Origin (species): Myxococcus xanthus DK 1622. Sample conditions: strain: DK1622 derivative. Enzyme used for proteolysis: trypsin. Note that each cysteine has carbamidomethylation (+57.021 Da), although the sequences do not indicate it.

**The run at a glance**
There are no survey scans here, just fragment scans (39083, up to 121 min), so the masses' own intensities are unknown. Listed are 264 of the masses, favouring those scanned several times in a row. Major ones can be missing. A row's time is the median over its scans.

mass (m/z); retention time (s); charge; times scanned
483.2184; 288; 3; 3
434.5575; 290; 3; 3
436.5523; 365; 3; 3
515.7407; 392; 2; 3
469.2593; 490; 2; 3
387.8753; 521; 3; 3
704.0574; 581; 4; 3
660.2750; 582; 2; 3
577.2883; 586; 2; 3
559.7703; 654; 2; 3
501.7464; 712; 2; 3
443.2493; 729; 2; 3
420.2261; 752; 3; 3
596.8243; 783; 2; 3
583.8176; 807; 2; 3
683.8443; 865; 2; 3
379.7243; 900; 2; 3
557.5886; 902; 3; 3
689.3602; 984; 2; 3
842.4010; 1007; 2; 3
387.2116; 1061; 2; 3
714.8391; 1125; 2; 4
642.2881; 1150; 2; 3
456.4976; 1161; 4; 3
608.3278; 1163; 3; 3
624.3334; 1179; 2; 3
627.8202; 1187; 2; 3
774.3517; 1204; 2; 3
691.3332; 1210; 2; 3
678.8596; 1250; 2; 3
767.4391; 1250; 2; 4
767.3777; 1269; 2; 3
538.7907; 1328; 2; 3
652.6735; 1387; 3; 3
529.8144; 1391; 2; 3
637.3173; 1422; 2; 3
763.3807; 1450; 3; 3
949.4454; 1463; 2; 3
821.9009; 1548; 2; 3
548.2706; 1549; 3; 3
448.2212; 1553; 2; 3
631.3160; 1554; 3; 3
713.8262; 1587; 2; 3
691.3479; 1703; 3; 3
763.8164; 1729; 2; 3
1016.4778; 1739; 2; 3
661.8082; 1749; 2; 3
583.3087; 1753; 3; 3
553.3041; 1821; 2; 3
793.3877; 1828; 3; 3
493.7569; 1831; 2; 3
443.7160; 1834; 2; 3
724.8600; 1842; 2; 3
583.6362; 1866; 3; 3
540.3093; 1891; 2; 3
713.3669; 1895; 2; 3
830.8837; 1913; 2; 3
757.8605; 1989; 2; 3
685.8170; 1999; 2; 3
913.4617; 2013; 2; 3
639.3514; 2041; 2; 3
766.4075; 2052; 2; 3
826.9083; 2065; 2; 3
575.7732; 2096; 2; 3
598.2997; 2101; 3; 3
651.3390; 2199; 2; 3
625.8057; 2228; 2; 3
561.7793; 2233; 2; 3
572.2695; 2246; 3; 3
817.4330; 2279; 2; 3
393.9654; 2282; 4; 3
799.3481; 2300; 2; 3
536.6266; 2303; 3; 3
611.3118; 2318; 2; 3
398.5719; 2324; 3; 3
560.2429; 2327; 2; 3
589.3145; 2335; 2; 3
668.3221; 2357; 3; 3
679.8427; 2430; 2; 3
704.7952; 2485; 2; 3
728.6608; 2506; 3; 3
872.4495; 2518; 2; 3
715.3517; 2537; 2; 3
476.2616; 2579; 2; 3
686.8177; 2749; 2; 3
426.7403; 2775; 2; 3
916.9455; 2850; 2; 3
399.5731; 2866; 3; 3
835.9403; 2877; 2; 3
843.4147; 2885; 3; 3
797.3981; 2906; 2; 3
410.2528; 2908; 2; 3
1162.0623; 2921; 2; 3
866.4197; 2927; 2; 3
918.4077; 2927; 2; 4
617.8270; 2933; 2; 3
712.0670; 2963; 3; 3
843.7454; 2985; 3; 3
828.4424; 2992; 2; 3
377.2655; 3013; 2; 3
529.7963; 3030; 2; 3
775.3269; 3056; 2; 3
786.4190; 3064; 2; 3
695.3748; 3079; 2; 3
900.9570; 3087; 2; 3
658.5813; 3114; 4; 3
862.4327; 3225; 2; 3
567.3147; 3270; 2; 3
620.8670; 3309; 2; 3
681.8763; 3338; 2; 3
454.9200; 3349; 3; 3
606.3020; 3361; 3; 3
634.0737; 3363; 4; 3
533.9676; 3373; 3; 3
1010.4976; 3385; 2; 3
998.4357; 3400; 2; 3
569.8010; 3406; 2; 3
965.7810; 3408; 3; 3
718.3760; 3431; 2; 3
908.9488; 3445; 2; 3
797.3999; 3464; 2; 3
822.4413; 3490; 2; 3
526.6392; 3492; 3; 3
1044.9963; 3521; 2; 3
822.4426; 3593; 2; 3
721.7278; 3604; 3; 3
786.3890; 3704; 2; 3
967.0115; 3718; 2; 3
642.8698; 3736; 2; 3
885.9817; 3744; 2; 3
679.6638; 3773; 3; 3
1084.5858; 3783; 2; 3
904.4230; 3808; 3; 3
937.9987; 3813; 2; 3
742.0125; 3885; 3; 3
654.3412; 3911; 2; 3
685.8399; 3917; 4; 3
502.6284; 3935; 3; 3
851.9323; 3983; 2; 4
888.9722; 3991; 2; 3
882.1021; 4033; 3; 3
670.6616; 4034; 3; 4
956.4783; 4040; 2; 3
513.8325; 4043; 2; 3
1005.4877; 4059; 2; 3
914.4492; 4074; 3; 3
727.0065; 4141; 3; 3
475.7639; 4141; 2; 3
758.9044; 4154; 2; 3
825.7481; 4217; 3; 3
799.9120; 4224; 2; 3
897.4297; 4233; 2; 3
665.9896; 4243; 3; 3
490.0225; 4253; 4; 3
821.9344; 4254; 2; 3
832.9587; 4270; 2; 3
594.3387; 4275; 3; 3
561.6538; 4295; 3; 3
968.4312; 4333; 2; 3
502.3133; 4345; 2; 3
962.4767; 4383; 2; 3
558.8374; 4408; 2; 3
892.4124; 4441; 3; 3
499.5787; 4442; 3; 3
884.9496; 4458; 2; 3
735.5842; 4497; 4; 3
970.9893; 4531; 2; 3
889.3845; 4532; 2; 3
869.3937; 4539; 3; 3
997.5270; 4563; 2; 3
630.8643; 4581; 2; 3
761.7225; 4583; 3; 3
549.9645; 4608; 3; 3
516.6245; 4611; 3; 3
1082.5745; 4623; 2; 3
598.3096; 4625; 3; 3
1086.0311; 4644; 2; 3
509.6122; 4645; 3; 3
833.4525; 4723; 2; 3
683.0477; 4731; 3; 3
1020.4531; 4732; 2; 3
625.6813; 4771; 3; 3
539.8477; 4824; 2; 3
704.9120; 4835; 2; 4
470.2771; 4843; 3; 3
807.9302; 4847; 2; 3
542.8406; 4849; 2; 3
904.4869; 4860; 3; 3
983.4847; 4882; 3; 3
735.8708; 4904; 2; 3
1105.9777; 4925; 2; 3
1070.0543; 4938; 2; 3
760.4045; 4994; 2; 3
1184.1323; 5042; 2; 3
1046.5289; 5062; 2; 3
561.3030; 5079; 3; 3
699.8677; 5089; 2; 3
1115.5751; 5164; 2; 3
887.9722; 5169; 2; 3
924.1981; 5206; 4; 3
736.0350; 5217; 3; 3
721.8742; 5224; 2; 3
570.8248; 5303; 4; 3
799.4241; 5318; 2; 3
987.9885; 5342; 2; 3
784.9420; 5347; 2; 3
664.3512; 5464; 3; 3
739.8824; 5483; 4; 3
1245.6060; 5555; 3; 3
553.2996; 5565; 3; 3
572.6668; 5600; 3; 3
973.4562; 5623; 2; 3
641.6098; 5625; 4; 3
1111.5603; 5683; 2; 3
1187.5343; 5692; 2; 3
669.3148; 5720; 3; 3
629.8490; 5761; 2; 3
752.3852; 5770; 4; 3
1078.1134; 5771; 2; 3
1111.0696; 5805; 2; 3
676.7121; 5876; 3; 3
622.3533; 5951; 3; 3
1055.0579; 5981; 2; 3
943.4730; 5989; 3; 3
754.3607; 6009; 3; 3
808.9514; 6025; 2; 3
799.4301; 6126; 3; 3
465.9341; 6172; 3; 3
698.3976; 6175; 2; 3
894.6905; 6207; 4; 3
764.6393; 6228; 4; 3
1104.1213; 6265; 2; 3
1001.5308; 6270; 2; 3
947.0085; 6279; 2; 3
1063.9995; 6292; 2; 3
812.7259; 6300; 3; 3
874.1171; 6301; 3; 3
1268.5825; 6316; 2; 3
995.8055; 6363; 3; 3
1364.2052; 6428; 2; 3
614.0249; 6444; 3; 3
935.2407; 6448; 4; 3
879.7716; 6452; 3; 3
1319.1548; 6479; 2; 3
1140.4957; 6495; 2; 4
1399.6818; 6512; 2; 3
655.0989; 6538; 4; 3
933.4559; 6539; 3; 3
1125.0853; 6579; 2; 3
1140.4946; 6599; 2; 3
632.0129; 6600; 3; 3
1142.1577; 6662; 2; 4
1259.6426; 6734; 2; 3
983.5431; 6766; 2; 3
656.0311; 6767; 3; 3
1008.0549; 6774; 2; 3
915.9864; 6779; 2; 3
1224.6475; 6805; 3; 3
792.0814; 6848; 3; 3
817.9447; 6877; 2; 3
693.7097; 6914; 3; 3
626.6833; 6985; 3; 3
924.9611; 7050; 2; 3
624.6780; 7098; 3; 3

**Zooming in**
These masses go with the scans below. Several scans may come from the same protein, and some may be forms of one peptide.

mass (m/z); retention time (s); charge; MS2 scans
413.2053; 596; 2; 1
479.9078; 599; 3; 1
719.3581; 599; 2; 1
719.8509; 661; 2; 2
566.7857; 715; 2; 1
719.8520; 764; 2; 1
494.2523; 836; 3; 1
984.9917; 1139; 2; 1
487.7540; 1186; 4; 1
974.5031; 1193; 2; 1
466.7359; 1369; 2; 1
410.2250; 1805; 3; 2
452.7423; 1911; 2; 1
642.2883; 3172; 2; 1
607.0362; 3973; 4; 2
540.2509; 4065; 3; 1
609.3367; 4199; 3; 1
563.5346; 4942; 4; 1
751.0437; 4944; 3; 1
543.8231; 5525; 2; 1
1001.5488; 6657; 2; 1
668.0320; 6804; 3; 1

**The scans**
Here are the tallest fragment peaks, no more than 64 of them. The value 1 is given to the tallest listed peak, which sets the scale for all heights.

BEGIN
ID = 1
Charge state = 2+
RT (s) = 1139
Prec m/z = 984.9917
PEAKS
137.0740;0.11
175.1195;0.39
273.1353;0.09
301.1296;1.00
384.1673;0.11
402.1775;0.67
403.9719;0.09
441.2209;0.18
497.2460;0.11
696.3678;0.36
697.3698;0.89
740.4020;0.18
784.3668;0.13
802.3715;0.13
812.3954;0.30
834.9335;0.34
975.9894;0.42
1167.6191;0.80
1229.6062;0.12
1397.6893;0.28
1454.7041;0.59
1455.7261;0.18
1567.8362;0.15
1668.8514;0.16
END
Interpretation: YHTLGTEPSKDTVVHER
Posterior probability: 99%
From: prolyl oligopeptidase (pep, Q1DAS8)
Labelled peaks: 301.1296 is b(2)+, 1167.6191 is y(10)+, 402.1775 is b(3)+, 1454.7041 is y(13)+, 975.9894 is parent-H2O++, 175.1195 is y(1)+, 834.9335 is y(15)++, 1397.6893 is y(12)+, 740.4020 is y(6)+, 441.2209 is y(3)+, 1668.8514 is y(15)+, 802.3715 is b(7)+, 784.3668 is b(7)-H2O+, 384.1673 is b(3)-H2O+, 497.2460 is b(4)-H2O+, 273.1353 is a(2)+

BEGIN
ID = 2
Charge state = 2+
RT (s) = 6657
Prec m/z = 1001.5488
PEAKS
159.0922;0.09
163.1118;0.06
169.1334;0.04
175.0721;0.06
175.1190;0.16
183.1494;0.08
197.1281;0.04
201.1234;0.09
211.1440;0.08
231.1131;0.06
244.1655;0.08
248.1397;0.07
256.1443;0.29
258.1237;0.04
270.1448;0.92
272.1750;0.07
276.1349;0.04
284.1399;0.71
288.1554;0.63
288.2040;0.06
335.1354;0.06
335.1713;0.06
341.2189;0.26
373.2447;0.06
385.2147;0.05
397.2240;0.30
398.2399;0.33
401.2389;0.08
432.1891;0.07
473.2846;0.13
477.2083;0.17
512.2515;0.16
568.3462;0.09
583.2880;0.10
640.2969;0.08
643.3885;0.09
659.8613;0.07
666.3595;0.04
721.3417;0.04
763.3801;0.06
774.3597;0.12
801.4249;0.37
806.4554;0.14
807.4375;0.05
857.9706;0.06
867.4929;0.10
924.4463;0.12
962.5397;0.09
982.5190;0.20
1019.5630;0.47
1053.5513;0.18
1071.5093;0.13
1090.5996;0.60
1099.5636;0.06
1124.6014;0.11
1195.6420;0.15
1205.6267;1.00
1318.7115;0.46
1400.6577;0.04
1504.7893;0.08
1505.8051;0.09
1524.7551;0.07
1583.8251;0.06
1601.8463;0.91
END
Interpretation: SSILPWLDAGGVYAVANLR
Posterior probability: 90%
From: prolyl oligopeptidase (pep, Q1DAS8)
Labelled peaks: 1205.6267 is y(12)+, 270.1448 is b(3)-H2O+, 1601.8463 is y(15)+, 284.1399 is int PW, 288.1554 is b(3)+, 1090.5996 is y(11)+, 1019.5630 is y(10)+, 1318.7115 is y(13)+, 801.4249 is y(15)++, 398.2399 is int VANL, 397.2240 is int LPW, 256.1443 is int PW-CO, 175.1190 is y(1)+, 512.2515 is int PWLD, 806.4554 is y(7)+, 473.2846 is y(4)+, 583.2880 is int PWLDA, 962.5397 is y(9)+, 1505.8051 is y(14)+ 13C, 643.3885 is y(6)+, 159.0922 is imm W, 201.1234 is int SI, 183.1494 is int LP-CO, 211.1440 is int LP, 401.2389 is b(4)+, 1504.7893 is y(14)+, 659.8613 is y(13)++, 857.9706 is y(16)++, 288.2040 is y(2)+, 373.2447 is a(4)+, 175.0721 is b(2)+, 1583.8251 is y(15)-H2O+, 666.3595 is b(6)-H2O+

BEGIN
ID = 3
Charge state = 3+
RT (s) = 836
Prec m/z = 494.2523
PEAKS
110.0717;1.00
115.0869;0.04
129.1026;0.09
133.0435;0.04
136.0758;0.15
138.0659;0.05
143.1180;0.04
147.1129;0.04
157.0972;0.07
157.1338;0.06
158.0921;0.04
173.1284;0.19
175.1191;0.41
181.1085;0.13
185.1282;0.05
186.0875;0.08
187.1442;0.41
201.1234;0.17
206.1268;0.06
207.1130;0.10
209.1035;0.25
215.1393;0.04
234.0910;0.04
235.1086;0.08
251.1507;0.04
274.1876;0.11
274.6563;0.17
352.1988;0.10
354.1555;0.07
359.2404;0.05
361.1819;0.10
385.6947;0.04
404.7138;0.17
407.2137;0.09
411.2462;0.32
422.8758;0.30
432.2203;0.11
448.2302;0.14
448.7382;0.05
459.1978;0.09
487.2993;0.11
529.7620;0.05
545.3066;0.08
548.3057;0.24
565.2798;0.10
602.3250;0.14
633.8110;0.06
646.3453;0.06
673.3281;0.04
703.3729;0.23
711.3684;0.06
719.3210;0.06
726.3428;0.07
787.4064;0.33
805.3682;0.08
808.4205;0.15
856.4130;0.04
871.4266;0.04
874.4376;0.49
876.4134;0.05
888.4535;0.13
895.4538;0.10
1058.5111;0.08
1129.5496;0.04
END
Interpretation: TLHAYSPYHHVR
Posterior probability: 99%
From: prolyl oligopeptidase (pep, Q1DAS8)
Labelled peaks: 110.0717 is imm H, 175.1191 is y(1)+, 187.1442 is a(2)+, 411.2462 is y(3)+, 422.8758 is y(10)+++, 209.1035 is int HA, 548.3057 is y(4)+, 274.6563 is y(4)++, 404.7138 is y(6)++, 808.4205 is y(6)+, 136.0758 is imm Y, 448.2302 is y(7)++, 181.1085 is int HA-CO, 274.1876 is y(2)+, 565.2798 is y(9)++, 207.1130 is int AY-CO, 895.4538 is y(7)+, 352.1988 is b(3)+, 459.1978 is int HAYS, 1058.5111 is y(8)+, 235.1086 is int AY, 206.1268 is y(3)++, 711.3684 is y(5)+, 633.8110 is y(10)++, 529.7620 is y(8)++, 215.1393 is b(2)+, 251.1507 is int LH, 673.3281 is b(6)+, 385.6947 is b(7)++, 158.0921 is y(1)-NH3+, 1129.5496 is y(9)+

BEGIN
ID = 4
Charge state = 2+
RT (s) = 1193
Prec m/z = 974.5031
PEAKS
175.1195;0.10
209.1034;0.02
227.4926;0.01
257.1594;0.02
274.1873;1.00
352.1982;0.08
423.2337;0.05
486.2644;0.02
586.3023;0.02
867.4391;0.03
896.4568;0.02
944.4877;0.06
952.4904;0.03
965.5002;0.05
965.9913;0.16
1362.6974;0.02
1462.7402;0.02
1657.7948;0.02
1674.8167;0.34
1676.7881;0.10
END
Compared with scan 3, this peptide measures about 467.26 Da heavier. Recurring here: that scan's b(3)+, y(1)+ and y(2)+. Moved by the same mass, divided by the ion's charge: that scan's y(7)+ to 1362.6974 (y(11)+ here), y(10)++ to 867.4391 (y(14)++ here).
Interpretation: TLHAYSPYHHVRPDVR
Posterior probability: 90%
From: prolyl oligopeptidase (pep, Q1DAS8)
Labelled peaks: 274.1873 is y(2)+, 1674.8167 is b(14)+, 965.9913 is parent-NH3++, 175.1195 is y(1)+, 352.1982 is b(3)+, 423.2337 is b(4)+, 965.5002 is parent-H2O++, 867.4391 is y(14)++, 209.1034 is int HA, 486.2644 is y(4)+, 1462.7402 is b(12)+, 1362.6974 is y(11)+, 586.3023 is b(5)+, 1657.7948 is b(14)-NH3+, 257.1594 is y(2)-NH3+

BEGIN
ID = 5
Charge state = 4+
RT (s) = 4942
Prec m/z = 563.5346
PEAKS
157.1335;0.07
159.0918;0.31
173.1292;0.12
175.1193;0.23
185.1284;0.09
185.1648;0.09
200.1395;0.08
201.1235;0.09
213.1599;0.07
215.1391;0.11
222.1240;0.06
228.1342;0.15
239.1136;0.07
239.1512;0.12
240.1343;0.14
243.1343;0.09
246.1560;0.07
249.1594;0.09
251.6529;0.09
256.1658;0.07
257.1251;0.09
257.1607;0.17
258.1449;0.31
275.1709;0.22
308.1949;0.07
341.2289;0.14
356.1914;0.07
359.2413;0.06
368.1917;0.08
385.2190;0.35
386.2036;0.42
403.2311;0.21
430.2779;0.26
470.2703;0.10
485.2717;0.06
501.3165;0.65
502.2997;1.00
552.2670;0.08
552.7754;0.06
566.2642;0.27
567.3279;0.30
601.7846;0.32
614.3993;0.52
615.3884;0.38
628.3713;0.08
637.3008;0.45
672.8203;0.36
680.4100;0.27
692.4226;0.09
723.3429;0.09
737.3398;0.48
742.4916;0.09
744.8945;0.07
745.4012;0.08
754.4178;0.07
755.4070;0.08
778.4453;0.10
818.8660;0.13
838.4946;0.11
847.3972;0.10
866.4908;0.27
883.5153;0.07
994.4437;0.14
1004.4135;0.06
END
Interpretation: KQNVFDDFHAAAEYLVQQK
Posterior probability: 99%
From: prolyl oligopeptidase (pep, Q1DAS8)
Labelled peaks: 502.2997 is y(4)+, 737.3398 is b(13)++, 637.3008 is b(11)++, 386.2036 is y(3)-NH3+, 615.3884 is y(5)+, 672.8203 is b(12)++, 385.2190 is y(3)-H2O+, 601.7846 is b(10)++, 258.1449 is y(2)-NH3+, 566.2642 is b(9)++, 275.1709 is y(2)+, 403.2311 is y(3)+, 257.1607 is b(2)+, 228.1342 is int VQ, 240.1343 is b(2)-NH3+, 818.8660 is b(14)++, 239.1512 is b(2)-H2O+, 778.4453 is y(6)+, 470.2703 is b(4)+, 847.3972 is b(7)+, 257.1251 is int QQ, 185.1648 is int LV-CO, 251.6529 is y(4)++, 200.1395 is int VQ-CO, 308.1949 is y(5)++, 356.1914 is int VQQ, 213.1599 is int LV, 485.2717 is y(4)-NH3+

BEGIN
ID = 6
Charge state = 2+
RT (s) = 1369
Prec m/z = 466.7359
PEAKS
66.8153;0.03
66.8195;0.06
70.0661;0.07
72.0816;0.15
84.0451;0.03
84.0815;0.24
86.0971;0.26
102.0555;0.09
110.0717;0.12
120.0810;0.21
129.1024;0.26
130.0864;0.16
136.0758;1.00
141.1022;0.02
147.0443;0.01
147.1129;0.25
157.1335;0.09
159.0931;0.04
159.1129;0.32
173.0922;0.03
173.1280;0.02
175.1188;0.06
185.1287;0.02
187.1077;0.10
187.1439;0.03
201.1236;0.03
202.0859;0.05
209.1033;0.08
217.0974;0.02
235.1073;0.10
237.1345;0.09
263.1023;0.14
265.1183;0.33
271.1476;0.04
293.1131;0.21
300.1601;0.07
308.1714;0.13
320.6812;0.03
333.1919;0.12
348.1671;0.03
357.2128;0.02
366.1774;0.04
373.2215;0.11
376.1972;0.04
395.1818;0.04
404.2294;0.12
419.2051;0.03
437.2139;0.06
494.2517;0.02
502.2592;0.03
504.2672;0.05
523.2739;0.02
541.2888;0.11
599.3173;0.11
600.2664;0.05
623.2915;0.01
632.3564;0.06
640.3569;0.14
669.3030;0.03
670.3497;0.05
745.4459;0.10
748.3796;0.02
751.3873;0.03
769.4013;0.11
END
Interpretation: YEVHAWK
Posterior probability: 99%
From: prolyl oligopeptidase (pep, Q1DAS8)
Labelled peaks: 136.0758 is imm Y, 265.1183 is a(2)+, 129.1024 is y(1)-H2O+, 147.1129 is y(1)+, 84.0815 is imm K-NH3, 293.1131 is b(2)+, 130.0864 is y(1)-NH3+, 72.0816 is imm V, 640.3569 is y(5)+, 308.1714 is int VHA, 110.0717 is imm H, 404.2294 is y(3)+, 333.1919 is y(2)+, 769.4013 is y(6)+, 541.2888 is y(4)+, 237.1345 is int VH, 102.0555 is imm E, 209.1033 is int HA, 437.2139 is int EVHA, 376.1972 is y(6)-H2O++, 159.0931 is imm W, 271.1476 is y(4)++, 366.1774 is int EVH, 395.1818 is int HAW, 84.0451 is imm E-H2O, 320.6812 is y(5)++, 348.1671 is int EVH-H2O, 751.3873 is y(6)-H2O+, 494.2517 is int VHAW, 523.2739 is y(4)-H2O+

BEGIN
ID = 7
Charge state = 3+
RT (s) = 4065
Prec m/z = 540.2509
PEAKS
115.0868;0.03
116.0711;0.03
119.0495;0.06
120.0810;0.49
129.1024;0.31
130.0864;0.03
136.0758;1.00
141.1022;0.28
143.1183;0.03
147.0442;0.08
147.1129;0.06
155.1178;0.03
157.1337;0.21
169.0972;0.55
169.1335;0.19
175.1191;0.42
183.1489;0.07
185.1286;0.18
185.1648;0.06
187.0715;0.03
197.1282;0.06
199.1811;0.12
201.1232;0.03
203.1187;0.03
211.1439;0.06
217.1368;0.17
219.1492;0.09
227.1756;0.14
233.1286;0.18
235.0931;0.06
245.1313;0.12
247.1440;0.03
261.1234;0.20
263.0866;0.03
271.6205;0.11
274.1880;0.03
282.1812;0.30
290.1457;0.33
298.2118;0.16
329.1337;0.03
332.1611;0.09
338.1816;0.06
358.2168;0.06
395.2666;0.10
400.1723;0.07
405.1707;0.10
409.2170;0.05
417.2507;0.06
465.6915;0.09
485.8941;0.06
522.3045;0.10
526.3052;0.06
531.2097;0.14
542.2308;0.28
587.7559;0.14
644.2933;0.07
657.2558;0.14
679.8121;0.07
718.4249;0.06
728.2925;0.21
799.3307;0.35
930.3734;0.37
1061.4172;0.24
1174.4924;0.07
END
Interpretation: YPALLMMAADHDDR
Posterior probability: 99%
From: prolyl oligopeptidase (pep, Q1DAS8)
Labelled peaks: 136.0758 is imm Y, 169.0972 is int PA, 175.1191 is y(1)+, 930.3734 is y(8)+, 799.3307 is y(7)+, 290.1457 is y(2)+, 282.1812 is int PAL, 542.2308 is y(4)+, 141.1022 is int PA-CO, 1061.4172 is y(9)+, 157.1337 is int AL-CO, 728.2925 is y(6)+, 261.1234 is b(2)+, 185.1286 is int AL, 233.1286 is a(2)+, 217.1368 is int LM-CO, 298.2118 is int ALL, 657.2558 is y(5)+, 227.1756 is int LL, 531.2097 is y(9)++, 587.7559 is y(10)++, 199.1811 is int LL-CO, 245.1313 is int LM, 271.6205 is y(4)++, 405.1707 is y(3)+, 395.2666 is int PALL, 465.6915 is y(8)++, 332.1611 is b(3)+, 1174.4924 is y(10)+, 644.2933 is y(11)++, 679.8121 is y(12)++, 400.1723 is y(7)++, 485.8941 is y(13)+++, 526.3052 is int PALLM, 358.2168 is int LLM, 235.0931 is int MM-CO, 329.1337 is y(5)++, 263.0866 is int MM, 187.0715 is int AD

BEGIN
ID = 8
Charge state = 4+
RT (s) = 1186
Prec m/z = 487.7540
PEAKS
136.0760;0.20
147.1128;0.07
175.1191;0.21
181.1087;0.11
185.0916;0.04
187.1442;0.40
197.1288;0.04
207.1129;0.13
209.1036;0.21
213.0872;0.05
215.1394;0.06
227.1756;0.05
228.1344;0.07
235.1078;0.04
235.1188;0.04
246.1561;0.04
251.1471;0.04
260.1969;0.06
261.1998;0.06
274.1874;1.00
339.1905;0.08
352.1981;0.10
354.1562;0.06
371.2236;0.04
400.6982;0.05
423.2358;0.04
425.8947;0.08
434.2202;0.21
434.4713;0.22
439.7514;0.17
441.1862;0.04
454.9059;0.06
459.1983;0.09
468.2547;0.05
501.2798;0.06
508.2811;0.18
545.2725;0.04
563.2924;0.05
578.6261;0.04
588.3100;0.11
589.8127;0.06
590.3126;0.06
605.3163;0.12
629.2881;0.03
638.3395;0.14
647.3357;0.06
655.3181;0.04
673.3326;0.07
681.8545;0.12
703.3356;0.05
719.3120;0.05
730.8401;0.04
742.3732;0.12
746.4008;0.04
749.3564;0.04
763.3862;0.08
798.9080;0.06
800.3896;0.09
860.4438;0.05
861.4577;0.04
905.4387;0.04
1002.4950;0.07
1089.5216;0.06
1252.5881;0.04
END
Same neutral mass as scan 4, at another charge and at about the same time. The peaks in common include that scan's b(3)+, b(4)+, y(1)+ and y(2)+.
Interpretation: TLHAYSPYHHVRPDVR
Posterior probability: 99%
From: prolyl oligopeptidase (pep, Q1DAS8)
Labelled peaks: 274.1874 is y(2)+, 187.1442 is a(2)+, 434.4713 is y(14)++++ 13C, 209.1036 is int HA, 434.2202 is y(14)++++, 175.1191 is y(1)+, 136.0760 is imm Y, 508.2811 is y(8)++, 439.7514 is y(7)++, 638.3395 is y(10)++, 207.1129 is int AY-CO, 681.8545 is y(11)++, 181.1087 is int HA-CO, 352.1981 is b(3)+, 459.1983 is int HAYS, 763.3862 is y(12)++, 425.8947 is y(10)+++, 339.1905 is y(8)+++, 673.3326 is b(6)+, 215.1394 is b(2)+, 590.3126 is y(9)++ 13C, 798.9080 is y(13)++, 589.8127 is y(9)++, 454.9059 is y(11)+++, 213.0872 is int PD, 468.2547 is y(4)-H2O+, 578.6261 is y(14)+++, 371.2236 is y(6)++, 655.3181 is b(6)-H2O+, 197.1288 is b(2)-H2O+, 185.0916 is int SP, 235.1078 is int AY, 423.2358 is b(4)+
Probable second peptide in the scan: HPSLQTPDSPTQR, charge 3, m/z 488.58; its peaks: 235.1188 is b(2)+, 501.2798 is y(4)+, 563.2924 is b(5)+, 588.3100 is y(5)+, 703.3356 is y(6)+, 800.3896 is y(7)+

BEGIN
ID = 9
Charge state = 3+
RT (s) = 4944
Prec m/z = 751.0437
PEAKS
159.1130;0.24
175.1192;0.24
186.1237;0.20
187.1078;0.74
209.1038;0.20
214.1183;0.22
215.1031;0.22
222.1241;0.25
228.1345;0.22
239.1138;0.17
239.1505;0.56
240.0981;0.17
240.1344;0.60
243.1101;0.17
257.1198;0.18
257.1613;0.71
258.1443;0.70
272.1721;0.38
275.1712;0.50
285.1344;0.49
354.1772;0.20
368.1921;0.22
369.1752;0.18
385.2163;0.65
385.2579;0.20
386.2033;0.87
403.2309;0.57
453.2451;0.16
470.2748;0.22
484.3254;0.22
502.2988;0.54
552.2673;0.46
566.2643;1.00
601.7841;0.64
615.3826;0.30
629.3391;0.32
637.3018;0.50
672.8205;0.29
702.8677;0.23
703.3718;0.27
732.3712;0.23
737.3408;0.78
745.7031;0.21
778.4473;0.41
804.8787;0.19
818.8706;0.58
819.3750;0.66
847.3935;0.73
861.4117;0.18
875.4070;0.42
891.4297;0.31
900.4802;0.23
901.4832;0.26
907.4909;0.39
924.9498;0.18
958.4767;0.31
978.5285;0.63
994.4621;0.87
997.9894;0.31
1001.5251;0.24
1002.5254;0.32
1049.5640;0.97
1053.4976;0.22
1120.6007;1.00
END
Same neutral mass as scan 5, in a different charge state and at about the same time. Shared peaks include that scan's b(12)++, b(13)++, b(14)++, y(2)+, y(3)+, y(4)+, y(5)+ and y(6)+.
Interpretation: KQNVFDDFHAAAEYLVQQK
Posterior probability: 99%
From: prolyl oligopeptidase (pep, Q1DAS8)
Labelled peaks: 566.2643 is b(9)++, 1120.6007 is y(10)+, 1049.5640 is y(9)+, 994.4621 is b(8)+, 386.2033 is y(3)-NH3+, 737.3408 is b(13)++, 847.3935 is b(7)+, 257.1613 is b(2)+, 258.1443 is y(2)-NH3+, 819.3750 is b(14)++ 13C, 601.7841 is b(10)++, 978.5285 is y(8)+, 240.1344 is b(2)-NH3+, 818.8706 is b(14)++, 403.2309 is y(3)+, 239.1505 is b(2)-H2O+, 502.2988 is y(4)+, 637.3018 is b(11)++, 275.1712 is y(2)+, 285.1344 is int FH, 778.4473 is y(6)+, 907.4909 is y(7)+, 629.3391 is y(11)++, 997.9894 is y(17)++, 891.4297 is y(15)++, 615.3826 is y(5)+, 672.8205 is b(12)++, 703.3718 is y(12)++ 13C, 702.8677 is y(12)++, 732.3712 is b(6)+, 228.1345 is int VQ, 1053.4976 is y(18)-NH3++, 214.1183 is int NV, 470.2748 is b(4)+, 354.1772 is b(3)-NH3+, 186.1237 is int NV-CO, 209.1038 is int HA, 924.9498 is b(16)++, 243.1101 is int QN, 453.2451 is b(4)-NH3+

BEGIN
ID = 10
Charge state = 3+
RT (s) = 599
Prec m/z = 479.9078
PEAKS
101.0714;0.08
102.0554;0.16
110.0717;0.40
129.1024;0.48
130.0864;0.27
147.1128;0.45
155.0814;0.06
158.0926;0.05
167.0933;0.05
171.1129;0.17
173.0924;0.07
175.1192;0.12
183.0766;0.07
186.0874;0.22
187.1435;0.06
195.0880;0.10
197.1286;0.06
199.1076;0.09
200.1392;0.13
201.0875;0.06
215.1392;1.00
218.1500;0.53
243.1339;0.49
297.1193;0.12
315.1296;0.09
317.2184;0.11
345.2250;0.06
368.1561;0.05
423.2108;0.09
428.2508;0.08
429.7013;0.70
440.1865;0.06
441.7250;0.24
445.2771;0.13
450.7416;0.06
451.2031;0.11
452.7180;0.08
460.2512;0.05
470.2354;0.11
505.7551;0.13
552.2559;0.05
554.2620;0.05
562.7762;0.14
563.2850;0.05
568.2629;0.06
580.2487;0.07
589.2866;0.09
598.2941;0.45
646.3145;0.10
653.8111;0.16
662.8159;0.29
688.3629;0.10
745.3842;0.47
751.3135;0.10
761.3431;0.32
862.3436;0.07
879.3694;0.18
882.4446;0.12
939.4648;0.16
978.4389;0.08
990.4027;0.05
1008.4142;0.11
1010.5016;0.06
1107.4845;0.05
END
Interpretation: IEANAGHGGADQVAK
Posterior probability: 99%
From: prolyl oligopeptidase (pep, Q1DAS8)
Labelled peaks: 215.1392 is a(2)+, 218.1500 is y(2)+, 243.1339 is b(2)+, 129.1024 is y(1)-H2O+, 745.3842 is y(8)+, 147.1128 is y(1)+, 598.2941 is y(13)++, 110.0717 is imm H, 662.8159 is y(14)++, 130.0864 is y(1)-NH3+, 441.7250 is y(9)++, 186.0874 is int AN, 171.1129 is int VA, 102.0554 is imm E, 653.8111 is y(14)-H2O++, 939.4648 is y(10)+, 562.7762 is y(12)++, 445.2771 is y(4)+, 200.1392 is y(2)-H2O+, 505.7551 is y(11)++, 297.1193 is int EAN-H2O, 882.4446 is y(9)+, 470.2354 is y(10)++, 317.2184 is y(3)+, 688.3629 is y(7)+, 195.0880 is int GH, 589.2866 is y(13)-H2O++, 315.1296 is int EAN, 101.0714 is imm Q, 428.2508 is y(4)-NH3+, 183.0766 is int EA-H2O, 173.0924 is int EA-CO, 201.0875 is int EA, 1010.5016 is y(11)+, 158.0926 is int AN-CO, 554.2620 is y(12)-NH3++, 167.0933 is int GH-CO

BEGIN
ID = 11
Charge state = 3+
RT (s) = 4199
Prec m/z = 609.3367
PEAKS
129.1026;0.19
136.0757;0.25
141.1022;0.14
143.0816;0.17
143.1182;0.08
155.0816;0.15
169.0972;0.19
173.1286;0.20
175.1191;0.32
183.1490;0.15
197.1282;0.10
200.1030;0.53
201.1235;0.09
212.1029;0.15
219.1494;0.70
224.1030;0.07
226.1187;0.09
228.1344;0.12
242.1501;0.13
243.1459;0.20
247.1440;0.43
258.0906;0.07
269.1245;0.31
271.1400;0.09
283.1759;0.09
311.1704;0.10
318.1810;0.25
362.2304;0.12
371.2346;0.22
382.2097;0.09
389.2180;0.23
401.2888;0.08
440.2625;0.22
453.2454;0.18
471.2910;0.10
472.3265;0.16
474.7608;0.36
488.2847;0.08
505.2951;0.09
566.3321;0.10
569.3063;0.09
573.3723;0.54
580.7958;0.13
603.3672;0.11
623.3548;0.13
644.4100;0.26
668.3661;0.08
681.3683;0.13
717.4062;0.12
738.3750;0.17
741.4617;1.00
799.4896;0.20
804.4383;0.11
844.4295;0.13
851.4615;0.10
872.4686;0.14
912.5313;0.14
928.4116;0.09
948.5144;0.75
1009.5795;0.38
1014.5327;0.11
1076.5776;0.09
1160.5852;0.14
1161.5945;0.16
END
Interpretation: FVAAVQNSPGNPATALLR
Posterior probability: 99%
From: prolyl oligopeptidase (pep, Q1DAS8)
Labelled peaks: 741.4617 is y(7)+, 219.1494 is a(2)+, 573.3723 is y(5)+, 247.1440 is b(2)+, 1009.5795 is y(10)+, 175.1191 is y(1)+, 269.1245 is int PGN, 644.4100 is y(6)+, 318.1810 is b(3)+, 389.2180 is b(4)+, 371.2346 is y(7)++, 472.3265 is y(4)+, 912.5313 is y(9)+, 242.1501 is int VAA, 362.2304 is y(7)-H2O++, 505.2951 is y(10)++, 401.2888 is y(3)+, 488.2847 is b(5)+
Probable second peptide in the scan: AAGAPLDTLFSR, charge 2, m/z 609.83; its peaks: 143.0816 is b(2)+, 200.1030 is b(3)+, 271.1400 is b(4)+, 623.3548 is y(5)+, 738.3750 is y(6)+, 851.4615 is y(7)+, 948.5144 is y(8)+, 1076.5776 is y(10)+

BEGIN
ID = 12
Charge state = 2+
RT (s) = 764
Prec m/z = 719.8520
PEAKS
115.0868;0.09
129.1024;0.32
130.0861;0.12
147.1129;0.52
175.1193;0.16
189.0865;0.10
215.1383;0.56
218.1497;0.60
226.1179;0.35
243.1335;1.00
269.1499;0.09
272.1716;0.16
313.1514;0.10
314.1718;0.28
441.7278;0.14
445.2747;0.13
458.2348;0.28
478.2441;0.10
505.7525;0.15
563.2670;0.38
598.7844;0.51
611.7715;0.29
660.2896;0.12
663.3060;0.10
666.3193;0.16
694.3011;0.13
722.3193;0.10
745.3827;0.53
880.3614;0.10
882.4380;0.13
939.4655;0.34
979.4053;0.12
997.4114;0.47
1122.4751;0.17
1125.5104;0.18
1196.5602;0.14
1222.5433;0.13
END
Relative to scan 10, this peptide measures about 0.99 Da heavier. Shared peaks include scan 10's y(1)+, y(2)+, y(4)+, y(8)+, y(9)+, y(9)++, y(10)+ and y(11)++. Moved by the same mass, divided by the ion's charge: scan 10's y(12)++ to 563.2670, y(13)++ to 598.7844, y(14)++ to 663.3060.
Interpretation: IEAN[+0.9840]AGHGGADQVAK
Posterior probability: 98%
From: prolyl oligopeptidase (pep, Q1DAS8)
Labelled peaks: 243.1335 is b(2)+, 218.1497 is y(2)+, 215.1383 is a(2)+, 745.3827 is y(8)+, 147.1129 is y(1)+, 598.7844 is y(13)++, 563.2670 is y(12)++, 939.4655 is y(10)+, 129.1024 is y(1)-H2O+, 314.1718 is b(3)+, 1125.5104 is y(12)+, 1122.4751 is b(12)+, 505.7525 is y(11)++, 441.7278 is y(9)++, 1196.5602 is y(13)+, 445.2747 is y(4)+, 882.4380 is y(9)+, 130.0861 is y(1)-NH3+, 663.3060 is y(14)++

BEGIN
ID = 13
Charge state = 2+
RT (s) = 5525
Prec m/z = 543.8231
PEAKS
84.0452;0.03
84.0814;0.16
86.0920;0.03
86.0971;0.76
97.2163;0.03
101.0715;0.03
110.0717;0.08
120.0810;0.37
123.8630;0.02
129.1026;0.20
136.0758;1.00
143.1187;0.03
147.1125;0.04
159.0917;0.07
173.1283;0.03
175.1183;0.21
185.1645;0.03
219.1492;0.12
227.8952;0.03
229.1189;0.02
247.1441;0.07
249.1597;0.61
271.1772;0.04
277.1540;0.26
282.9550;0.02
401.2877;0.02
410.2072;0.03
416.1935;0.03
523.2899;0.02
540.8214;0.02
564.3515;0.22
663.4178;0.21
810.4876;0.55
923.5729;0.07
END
Interpretation: YLFVYILR
Posterior probability: 99%
From: prolyl oligopeptidase (pep, Q1DAS8)
Labelled peaks: 136.0758 is imm Y, 86.0971 is imm L/I, 249.1597 is a(2)+, 810.4876 is y(6)+, 120.0810 is imm F, 277.1540 is b(2)+, 564.3515 is y(4)+, 175.1183 is y(1)+, 663.4178 is y(5)+, 219.1492 is int FV-CO, 923.5729 is y(7)+, 247.1441 is int FV, 271.1772 is y(2)-NH3+, 410.2072 is int FVY, 401.2877 is y(3)+, 523.2899 is b(4)+

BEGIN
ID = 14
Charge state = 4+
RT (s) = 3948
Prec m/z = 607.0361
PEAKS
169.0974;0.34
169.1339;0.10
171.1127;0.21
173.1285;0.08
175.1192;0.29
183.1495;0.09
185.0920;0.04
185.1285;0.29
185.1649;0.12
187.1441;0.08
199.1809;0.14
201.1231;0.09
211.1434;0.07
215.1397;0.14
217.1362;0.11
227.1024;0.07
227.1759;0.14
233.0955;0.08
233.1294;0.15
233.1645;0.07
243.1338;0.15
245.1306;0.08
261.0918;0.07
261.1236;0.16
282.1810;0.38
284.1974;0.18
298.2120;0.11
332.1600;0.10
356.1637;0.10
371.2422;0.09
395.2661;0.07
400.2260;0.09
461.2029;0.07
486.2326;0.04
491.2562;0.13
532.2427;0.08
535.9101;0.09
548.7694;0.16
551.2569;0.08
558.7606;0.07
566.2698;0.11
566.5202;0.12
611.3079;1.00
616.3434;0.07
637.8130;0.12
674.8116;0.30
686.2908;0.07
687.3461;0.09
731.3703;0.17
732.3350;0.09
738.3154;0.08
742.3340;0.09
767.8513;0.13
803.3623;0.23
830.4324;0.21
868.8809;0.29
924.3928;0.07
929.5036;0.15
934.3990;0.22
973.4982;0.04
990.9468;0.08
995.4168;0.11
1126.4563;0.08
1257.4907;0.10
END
Compared with scan 7, this peptide measures about 806.38 Da heavier. Recurring here: scan 7's b(2)+, b(3)+ and y(1)+. Shifted by that mass, divided by the ion's charge: that scan's y(4)++ to 674.8116 (y(11)++ here), y(7)++ to 803.3623 (y(14)++ here), y(8)++ to 868.8809 (y(15)++ here), y(9)++ to 934.3990 (y(16)++ here), y(10)++ to 990.9468 (y(17)++ here).
Interpretation: YPALLMMAADHDDRVDPMHAR
Posterior probability: 99%
From: prolyl oligopeptidase (pep, Q1DAS8)
Labelled peaks: 611.3079 is y(5)+, 282.1810 is int PAL, 674.8116 is y(11)++, 175.1192 is y(1)+, 868.8809 is y(15)++, 803.3623 is y(14)++, 934.3990 is y(16)++, 261.1236 is b(2)+, 548.7694 is y(9)++, 233.1294 is a(2)+, 491.2562 is y(8)++, 767.8513 is y(13)++, 566.5202 is y(20)++++ 13C, 298.2120 is int ALL, 566.2698 is y(20)++++, 332.1600 is b(3)+, 535.9101 is y(14)+++, 990.9468 is y(17)++, 395.2661 is int PALL, 486.2326 is int DDRV

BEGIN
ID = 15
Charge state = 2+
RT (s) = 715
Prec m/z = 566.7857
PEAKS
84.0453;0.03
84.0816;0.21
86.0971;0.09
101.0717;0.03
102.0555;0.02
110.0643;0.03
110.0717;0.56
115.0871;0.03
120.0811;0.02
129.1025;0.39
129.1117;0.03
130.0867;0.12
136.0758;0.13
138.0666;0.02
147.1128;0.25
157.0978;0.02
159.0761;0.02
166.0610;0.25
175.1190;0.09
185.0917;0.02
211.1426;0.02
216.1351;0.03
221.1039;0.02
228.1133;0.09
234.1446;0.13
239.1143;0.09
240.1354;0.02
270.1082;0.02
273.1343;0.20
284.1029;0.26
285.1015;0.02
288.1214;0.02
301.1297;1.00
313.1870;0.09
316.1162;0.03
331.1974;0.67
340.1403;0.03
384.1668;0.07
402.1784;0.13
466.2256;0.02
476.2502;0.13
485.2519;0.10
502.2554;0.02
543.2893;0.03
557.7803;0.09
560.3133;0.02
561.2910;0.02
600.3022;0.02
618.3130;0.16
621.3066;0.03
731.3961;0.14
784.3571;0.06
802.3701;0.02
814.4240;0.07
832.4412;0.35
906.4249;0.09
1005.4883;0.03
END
Compared with scan 1, this peptide measures about 836.41 Da lighter. The peaks in common include that scan's b(2)+, b(3)+ and b(7)+. Moved by the same mass: that scan's y(12)+ to 561.2910 (y(5)+ here), y(15)+ to 832.4412 (y(8)+ here).
Interpretation: YHTLGTEPSK
Posterior probability: 99%
From: prolyl oligopeptidase (pep, Q1DAS8)
Labelled peaks: 301.1297 is b(2)+, 331.1974 is y(3)+, 110.0717 is imm H, 129.1025 is y(1)-H2O+, 832.4412 is y(8)+, 147.1128 is y(1)+, 84.0816 is imm K-NH3, 273.1343 is a(2)+, 618.3130 is y(6)+, 731.3961 is y(7)+, 402.1784 is b(3)+, 476.2502 is y(9)-H2O++, 234.1446 is y(2)+, 136.0758 is imm Y, 130.0867 is y(1)-NH3+, 485.2519 is y(9)++, 313.1870 is y(3)-H2O+, 239.1143 is int HT, 557.7803 is parent-H2O++, 86.0971 is imm L/I, 384.1668 is b(3)-H2O+, 814.4240 is y(8)-H2O+, 784.3571 is b(7)-H2O+, 216.1351 is y(2)-H2O+, 84.0453 is imm E-H2O, 802.3701 is b(7)+, 102.0555 is imm E, 185.0917 is int PS, 270.1082 is int GTE-H2O, 159.0761 is int GT, 221.1039 is int HT-H2O, 157.0978 is int PS-CO, 600.3022 is y(6)-H2O+, 561.2910 is y(5)+, 288.1214 is int GTE

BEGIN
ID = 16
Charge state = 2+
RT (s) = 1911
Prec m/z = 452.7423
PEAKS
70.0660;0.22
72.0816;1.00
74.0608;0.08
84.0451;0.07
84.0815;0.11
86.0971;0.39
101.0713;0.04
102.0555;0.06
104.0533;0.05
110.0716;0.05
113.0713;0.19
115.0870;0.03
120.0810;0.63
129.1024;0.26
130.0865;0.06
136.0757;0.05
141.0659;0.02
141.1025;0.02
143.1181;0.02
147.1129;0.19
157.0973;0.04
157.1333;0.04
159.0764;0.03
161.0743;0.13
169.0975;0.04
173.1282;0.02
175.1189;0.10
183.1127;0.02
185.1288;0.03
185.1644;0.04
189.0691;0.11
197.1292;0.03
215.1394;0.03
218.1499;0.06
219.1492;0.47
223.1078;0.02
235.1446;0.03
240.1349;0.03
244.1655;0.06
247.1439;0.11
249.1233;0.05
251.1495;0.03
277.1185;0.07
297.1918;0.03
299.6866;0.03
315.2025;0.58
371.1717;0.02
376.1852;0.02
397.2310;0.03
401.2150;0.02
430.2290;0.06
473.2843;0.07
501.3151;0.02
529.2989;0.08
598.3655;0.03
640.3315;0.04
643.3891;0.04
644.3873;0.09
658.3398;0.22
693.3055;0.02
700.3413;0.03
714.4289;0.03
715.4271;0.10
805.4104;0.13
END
Interpretation: VFEVDPAK
Posterior probability: 99%
From: prolyl oligopeptidase (pep, Q1DAS8)
Labelled peaks: 72.0816 is imm V, 120.0810 is imm F, 315.2025 is y(3)+, 219.1492 is a(2)+, 129.1024 is y(1)-H2O+, 658.3398 is y(6)+, 70.0660 is imm P, 147.1129 is y(1)+, 805.4104 is y(7)+, 247.1439 is b(2)+, 84.0815 is imm K-NH3, 529.2989 is y(5)+, 277.1185 is int FE, 84.0451 is imm E-H2O, 430.2290 is y(4)+, 218.1499 is y(2)+, 102.0555 is imm E, 130.0865 is y(1)-NH3+, 249.1233 is int FE-CO, 169.0975 is int PA, 640.3315 is y(6)-H2O+, 297.1918 is y(3)-H2O+, 376.1852 is b(3)+, 141.1025 is int PA-CO

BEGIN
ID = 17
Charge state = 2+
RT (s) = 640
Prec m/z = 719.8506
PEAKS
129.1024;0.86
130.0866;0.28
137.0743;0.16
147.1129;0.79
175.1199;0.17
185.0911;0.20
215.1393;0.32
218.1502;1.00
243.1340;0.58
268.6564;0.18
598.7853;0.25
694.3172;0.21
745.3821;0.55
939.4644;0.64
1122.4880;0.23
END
Same precursor as scan 12, but 2 min earlier. Recurring here: that scan's b(2)+, b(12)+, y(1)+, y(2)+, y(8)+, y(10)+ and y(13)++.
Interpretation: IEAN[+0.9840]AGHGGADQVAK
Posterior probability: 80%
From: prolyl oligopeptidase (pep, Q1DAS8), if the peptide is right
Labelled peaks: 218.1502 is y(2)+, 129.1024 is y(1)-H2O+, 147.1129 is y(1)+, 939.4644 is y(10)+, 243.1340 is b(2)+, 745.3821 is y(8)+, 215.1393 is a(2)+, 130.0866 is y(1)-NH3+, 598.7853 is y(13)++, 1122.4880 is b(12)+, 694.3172 is b(7)+

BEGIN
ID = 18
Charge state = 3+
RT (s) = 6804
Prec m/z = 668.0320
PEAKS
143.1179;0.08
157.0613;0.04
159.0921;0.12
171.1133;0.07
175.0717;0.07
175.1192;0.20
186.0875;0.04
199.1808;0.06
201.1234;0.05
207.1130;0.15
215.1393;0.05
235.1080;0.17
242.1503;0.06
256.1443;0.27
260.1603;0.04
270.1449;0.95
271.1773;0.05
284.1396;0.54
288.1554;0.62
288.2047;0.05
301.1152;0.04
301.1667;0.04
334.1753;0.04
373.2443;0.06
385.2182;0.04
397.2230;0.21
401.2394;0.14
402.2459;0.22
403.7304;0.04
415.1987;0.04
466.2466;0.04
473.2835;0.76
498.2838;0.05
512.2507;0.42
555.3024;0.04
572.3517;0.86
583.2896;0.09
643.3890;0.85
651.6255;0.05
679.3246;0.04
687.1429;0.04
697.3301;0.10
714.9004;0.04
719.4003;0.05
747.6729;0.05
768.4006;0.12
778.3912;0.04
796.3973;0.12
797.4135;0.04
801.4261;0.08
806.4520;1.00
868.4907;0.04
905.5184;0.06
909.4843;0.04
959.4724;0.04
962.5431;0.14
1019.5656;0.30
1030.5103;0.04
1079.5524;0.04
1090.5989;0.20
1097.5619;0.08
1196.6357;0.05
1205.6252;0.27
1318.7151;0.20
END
Same neutral mass as scan 2, in a different charge state, but 2 min later. Shared peaks include scan 2's y(6)+, y(7)+, y(9)+, y(10)+, y(11)+, y(12)+, y(13)+ and y(15)++.
Interpretation: SSILPWLDAGGVYAVANLR
Posterior probability: 99%
From: prolyl oligopeptidase (pep, Q1DAS8)
Labelled peaks: 806.4520 is y(7)+, 270.1449 is b(3)-H2O+, 572.3517 is y(5)+, 643.3890 is y(6)+, 473.2835 is y(4)+, 288.1554 is b(3)+, 284.1396 is int PW, 512.2507 is int PWLD, 1019.5656 is y(10)+, 1205.6252 is y(12)+, 256.1443 is int PW-CO, 402.2459 is y(3)+, 397.2230 is int LPW, 175.1192 is y(1)+, 1318.7151 is y(13)+, 1090.5989 is y(11)+, 235.1080 is int YA, 207.1130 is int YA-CO, 401.2394 is b(4)+, 962.5431 is y(9)+, 159.0921 is imm W, 583.2896 is int PWLDA, 801.4261 is y(15)++, 1097.5619 is b(11)+, 143.1179 is int AV-CO, 175.0717 is b(2)+, 171.1133 is int AV, 242.1503 is int AVA, 373.2443 is a(4)+, 905.5184 is y(8)+, 288.2047 is y(2)+, 1196.6357 is b(12)+, 271.1773 is y(2)-NH3+, 201.1234 is int SI, 403.7304 is y(7)++, 260.1603 is a(3)+, 301.1152 is int DAGG, 1079.5524 is b(11)-H2O+, 334.1753 is int VYA, 385.2182 is y(3)-NH3+, 157.0613 is b(2)-H2O+, 415.1987 is int WLD, 186.0875 is int AN

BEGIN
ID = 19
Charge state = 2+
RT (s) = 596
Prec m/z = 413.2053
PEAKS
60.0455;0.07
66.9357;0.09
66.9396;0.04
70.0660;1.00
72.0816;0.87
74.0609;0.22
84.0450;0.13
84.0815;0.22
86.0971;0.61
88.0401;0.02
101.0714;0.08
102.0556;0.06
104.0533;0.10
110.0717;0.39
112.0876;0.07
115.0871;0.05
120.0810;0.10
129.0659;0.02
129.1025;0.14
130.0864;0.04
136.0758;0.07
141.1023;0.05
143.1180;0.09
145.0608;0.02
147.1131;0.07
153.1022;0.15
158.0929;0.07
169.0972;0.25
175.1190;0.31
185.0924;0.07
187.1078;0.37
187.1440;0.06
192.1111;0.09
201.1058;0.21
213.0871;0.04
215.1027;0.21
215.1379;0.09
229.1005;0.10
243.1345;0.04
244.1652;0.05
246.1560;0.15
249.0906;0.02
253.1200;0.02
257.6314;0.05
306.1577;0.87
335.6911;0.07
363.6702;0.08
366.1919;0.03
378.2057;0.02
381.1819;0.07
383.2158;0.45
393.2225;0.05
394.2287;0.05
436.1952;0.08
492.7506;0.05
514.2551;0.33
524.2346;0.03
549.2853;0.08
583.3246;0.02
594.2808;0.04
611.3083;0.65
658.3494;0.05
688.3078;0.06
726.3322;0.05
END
Interpretation: VDPMHAR
Posterior probability: 99%
From: prolyl oligopeptidase (pep, Q1DAS8)
Labelled peaks: 70.0660 is imm P, 72.0816 is imm V, 306.1577 is y(5)++, 611.3083 is y(5)+, 383.2158 is y(3)+, 110.0717 is imm H, 187.1078 is a(2)+, 514.2551 is y(4)+, 175.1190 is y(1)+, 201.1058 is int PM-CO, 215.1027 is b(2)+, 246.1560 is y(2)+, 104.0533 is imm M, 229.1005 is int PM, 363.6702 is y(6)++, 158.0929 is y(1)-NH3+, 112.0876 is imm R-NH3, 185.0924 is int DP-CO, 726.3322 is y(6)+, 257.6314 is y(4)++, 594.2808 is y(5)-NH3+, 213.0871 is int DP, 366.1919 is y(3)-NH3+, 88.0401 is imm D

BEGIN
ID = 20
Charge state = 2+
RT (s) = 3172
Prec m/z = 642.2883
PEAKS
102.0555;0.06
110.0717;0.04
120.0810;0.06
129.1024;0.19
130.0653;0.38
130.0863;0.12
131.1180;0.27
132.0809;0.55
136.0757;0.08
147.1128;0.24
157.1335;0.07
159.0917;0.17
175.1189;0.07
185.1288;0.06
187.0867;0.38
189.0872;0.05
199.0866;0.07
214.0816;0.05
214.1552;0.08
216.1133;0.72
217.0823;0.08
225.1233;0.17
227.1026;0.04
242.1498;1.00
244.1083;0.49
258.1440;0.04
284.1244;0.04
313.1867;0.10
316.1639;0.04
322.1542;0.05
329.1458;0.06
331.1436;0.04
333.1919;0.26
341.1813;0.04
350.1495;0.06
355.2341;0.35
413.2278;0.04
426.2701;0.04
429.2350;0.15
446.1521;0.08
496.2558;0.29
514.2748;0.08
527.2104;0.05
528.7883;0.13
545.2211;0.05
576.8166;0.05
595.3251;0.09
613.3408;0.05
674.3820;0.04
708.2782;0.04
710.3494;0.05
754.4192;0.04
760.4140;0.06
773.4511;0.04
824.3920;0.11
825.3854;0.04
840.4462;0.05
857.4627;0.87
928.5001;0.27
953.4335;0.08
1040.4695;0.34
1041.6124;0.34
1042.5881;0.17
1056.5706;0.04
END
Interpretation: GWSENDVYWK
Posterior probability: 99%
From: prolyl oligopeptidase (pep, Q1DAS8)
Labelled peaks: 216.1133 is a(2)+, 244.1083 is b(2)+, 1040.4695 is y(8)+, 496.2558 is y(3)+, 333.1919 is y(2)+, 147.1128 is y(1)+, 129.1024 is y(1)-H2O+, 159.0917 is imm W, 130.0863 is y(1)-NH3+, 824.3920 is y(6)+, 595.3251 is y(4)+, 953.4335 is y(7)+, 136.0757 is imm Y, 446.1521 is int SEND, 329.1458 is int NDV, 102.0555 is imm E, 710.3494 is y(5)+, 316.1639 is y(2)-NH3+, 331.1436 is b(3)+
Probable second peptide in the scan: IQLAPFVTHTR, charge 2, m/z 641.87; its peaks: 175.1189 is y(1)+, 242.1498 is b(2)+, 355.2341 is b(3)+, 413.2278 is y(3)+, 426.2701 is b(4)+, 514.2748 is y(4)+, 613.3408 is y(5)+, 760.4140 is y(6)+, 857.4627 is y(7)+, 928.5001 is y(8)+

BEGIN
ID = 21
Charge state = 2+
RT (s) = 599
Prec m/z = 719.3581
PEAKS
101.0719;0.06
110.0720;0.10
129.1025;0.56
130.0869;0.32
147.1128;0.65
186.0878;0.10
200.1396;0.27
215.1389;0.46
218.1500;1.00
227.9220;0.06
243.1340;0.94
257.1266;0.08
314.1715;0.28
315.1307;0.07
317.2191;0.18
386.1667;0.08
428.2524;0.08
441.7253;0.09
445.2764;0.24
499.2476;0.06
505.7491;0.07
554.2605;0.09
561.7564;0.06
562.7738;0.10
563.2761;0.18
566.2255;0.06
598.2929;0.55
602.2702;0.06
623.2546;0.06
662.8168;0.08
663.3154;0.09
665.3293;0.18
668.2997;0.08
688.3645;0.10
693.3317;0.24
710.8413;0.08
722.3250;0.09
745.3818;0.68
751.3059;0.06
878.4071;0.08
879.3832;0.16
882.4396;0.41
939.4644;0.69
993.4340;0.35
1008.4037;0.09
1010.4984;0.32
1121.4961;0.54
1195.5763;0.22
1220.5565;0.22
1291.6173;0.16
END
Same neutral mass as scan 10, in a different charge state and at about the same time. Recurring here: that scan's y(9)+, y(9)++, y(10)+, y(11)+, y(11)++, y(12)++, y(13)++ and y(14)++.
Interpretation: IEANAGHGGADQVAK
Posterior probability: 99%
From: prolyl oligopeptidase (pep, Q1DAS8)
Labelled peaks: 218.1500 is y(2)+, 243.1340 is b(2)+, 939.4644 is y(10)+, 745.3818 is y(8)+, 147.1128 is y(1)+, 129.1025 is y(1)-H2O+, 598.2929 is y(13)++, 1121.4961 is b(12)+, 215.1389 is a(2)+, 882.4396 is y(9)+, 993.4340 is b(11)+, 130.0869 is y(1)-NH3+, 1010.4984 is y(11)+, 314.1715 is b(3)+, 200.1396 is y(2)-H2O+, 445.2764 is y(4)+, 693.3317 is b(7)+, 1220.5565 is b(13)+, 1195.5763 is y(13)+, 317.2191 is y(3)+, 1291.6173 is b(14)+, 562.7738 is y(12)++, 110.0720 is imm H, 186.0878 is int AN, 688.3645 is y(7)+, 554.2605 is y(12)-NH3++, 663.3154 is y(14)++ 13C, 441.7253 is y(9)++, 662.8168 is y(14)++, 428.2524 is y(4)-NH3+, 257.1266 is int ANA, 878.4071 is b(10)+, 386.1667 is int EANA, 710.8413 is parent-NH3++, 505.7491 is y(11)++, 315.1307 is int EAN, 499.2476 is b(5)+, 602.2702 is b(13)-NH3++, 101.0719 is imm Q

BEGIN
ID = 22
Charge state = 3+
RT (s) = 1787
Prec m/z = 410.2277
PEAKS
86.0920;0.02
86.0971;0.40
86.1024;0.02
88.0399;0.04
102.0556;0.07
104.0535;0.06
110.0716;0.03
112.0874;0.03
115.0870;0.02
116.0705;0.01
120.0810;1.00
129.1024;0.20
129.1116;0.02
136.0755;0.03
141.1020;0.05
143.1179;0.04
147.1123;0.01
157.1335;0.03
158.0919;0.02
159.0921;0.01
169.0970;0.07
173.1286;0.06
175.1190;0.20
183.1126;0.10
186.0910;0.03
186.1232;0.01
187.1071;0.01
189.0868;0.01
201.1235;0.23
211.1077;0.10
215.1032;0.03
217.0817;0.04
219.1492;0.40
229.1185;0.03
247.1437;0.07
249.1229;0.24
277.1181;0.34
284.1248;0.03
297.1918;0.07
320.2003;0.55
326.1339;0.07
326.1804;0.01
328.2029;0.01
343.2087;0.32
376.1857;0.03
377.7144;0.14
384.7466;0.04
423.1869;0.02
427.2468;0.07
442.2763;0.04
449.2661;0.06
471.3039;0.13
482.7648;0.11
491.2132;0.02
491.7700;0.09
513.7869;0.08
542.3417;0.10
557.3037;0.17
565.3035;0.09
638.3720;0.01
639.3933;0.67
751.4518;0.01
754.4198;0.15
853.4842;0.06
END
Against scan 16, the neutral mass is about 324.19 Da heavier. Shared peaks include that scan's b(2)+ and b(3)+. Moved by the same mass: scan 16's y(1)+ to 471.3039 (y(4)+ here), y(2)+ to 542.3417 (y(5)+ here), y(3)+ to 639.3933 (y(6)+ here), y(4)+ to 754.4198 (y(7)+ here), y(5)+ to 853.4842 (y(8)+ here).
Interpretation: VFEVDPAKPAR
Posterior probability: 99%
From: prolyl oligopeptidase (pep, Q1DAS8)
Labelled peaks: 120.0810 is imm F, 639.3933 is y(6)+, 320.2003 is y(6)++, 219.1492 is a(2)+, 277.1181 is int FE, 343.2087 is y(3)+, 249.1229 is int FE-CO, 201.1235 is int EV-CO, 175.1190 is y(1)+, 754.4198 is y(7)+, 377.7144 is y(7)++, 471.3039 is y(4)+, 482.7648 is y(9)-H2O++, 542.3417 is y(5)+, 211.1077 is int EV-H2O, 565.3035 is y(10)++, 491.7700 is y(9)++, 247.1437 is b(2)+, 297.1918 is int PAK, 102.0556 is imm E, 427.2468 is y(8)++, 169.0970 is int PA, 853.4842 is y(8)+, 141.1020 is int PA-CO, 88.0399 is imm D, 376.1857 is b(3)+, 112.0874 is imm R-NH3, 215.1032 is int VD, 229.1185 is int EV, 284.1248 is int DPA, 158.0919 is y(1)-NH3+, 491.2132 is int FEVD, 326.1804 is y(3)-NH3+, 187.1071 is int VD-CO

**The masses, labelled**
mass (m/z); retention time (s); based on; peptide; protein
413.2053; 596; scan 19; VDPMHAR; pep
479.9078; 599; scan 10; IEANAGHGGADQVAK; pep
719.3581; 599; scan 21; IEANAGHGGADQVAK; pep
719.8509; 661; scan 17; IEAN[+0.9840]AGHGGADQVAK (uncertain); pep, if the peptide is right
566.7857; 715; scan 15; YHTLGTEPSK; pep
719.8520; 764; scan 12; IEAN[+0.9840]AGHGGADQVAK; pep
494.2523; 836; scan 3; TLHAYSPYHHVR; pep
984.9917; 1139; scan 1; YHTLGTEPSKDTVVHER; pep
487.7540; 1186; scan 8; TLHAYSPYHHVRPDVR; pep
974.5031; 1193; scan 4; TLHAYSPYHHVRPDVR; pep
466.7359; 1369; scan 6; YEVHAWK; pep
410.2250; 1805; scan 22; VFEVDPAKPAR; pep
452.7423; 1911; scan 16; VFEVDPAK; pep
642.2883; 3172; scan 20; GWSENDVYWK; pep
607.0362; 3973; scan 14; YPALLMMAADHDDRVDPMHAR; pep
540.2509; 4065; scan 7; YPALLMMAADHDDR; pep
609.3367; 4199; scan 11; FVAAVQNSPGNPATALLR; pep
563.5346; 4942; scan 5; KQNVFDDFHAAAEYLVQQK; pep
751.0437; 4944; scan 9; KQNVFDDFHAAAEYLVQQK; pep
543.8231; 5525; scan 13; YLFVYILR; pep
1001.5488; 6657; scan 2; SSILPWLDAGGVYAVANLR; pep
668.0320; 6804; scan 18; SSILPWLDAGGVYAVANLR; pep

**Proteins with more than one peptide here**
- Scans 1, 2, 3, 4, 5, 6, 7, 8, 9, 10, 11, 12, 13, 14, 15, 16, 18, 19, 20, 21 and 22: 16 peptides of prolyl oligopeptidase (pep, Q1DAS8). These scans cover residues 206-222, 240-257, 275-281, 297-307, 466-484, 502-520, 589-625 and 627-659 of its 689 residues. Scan 17 may belong here too.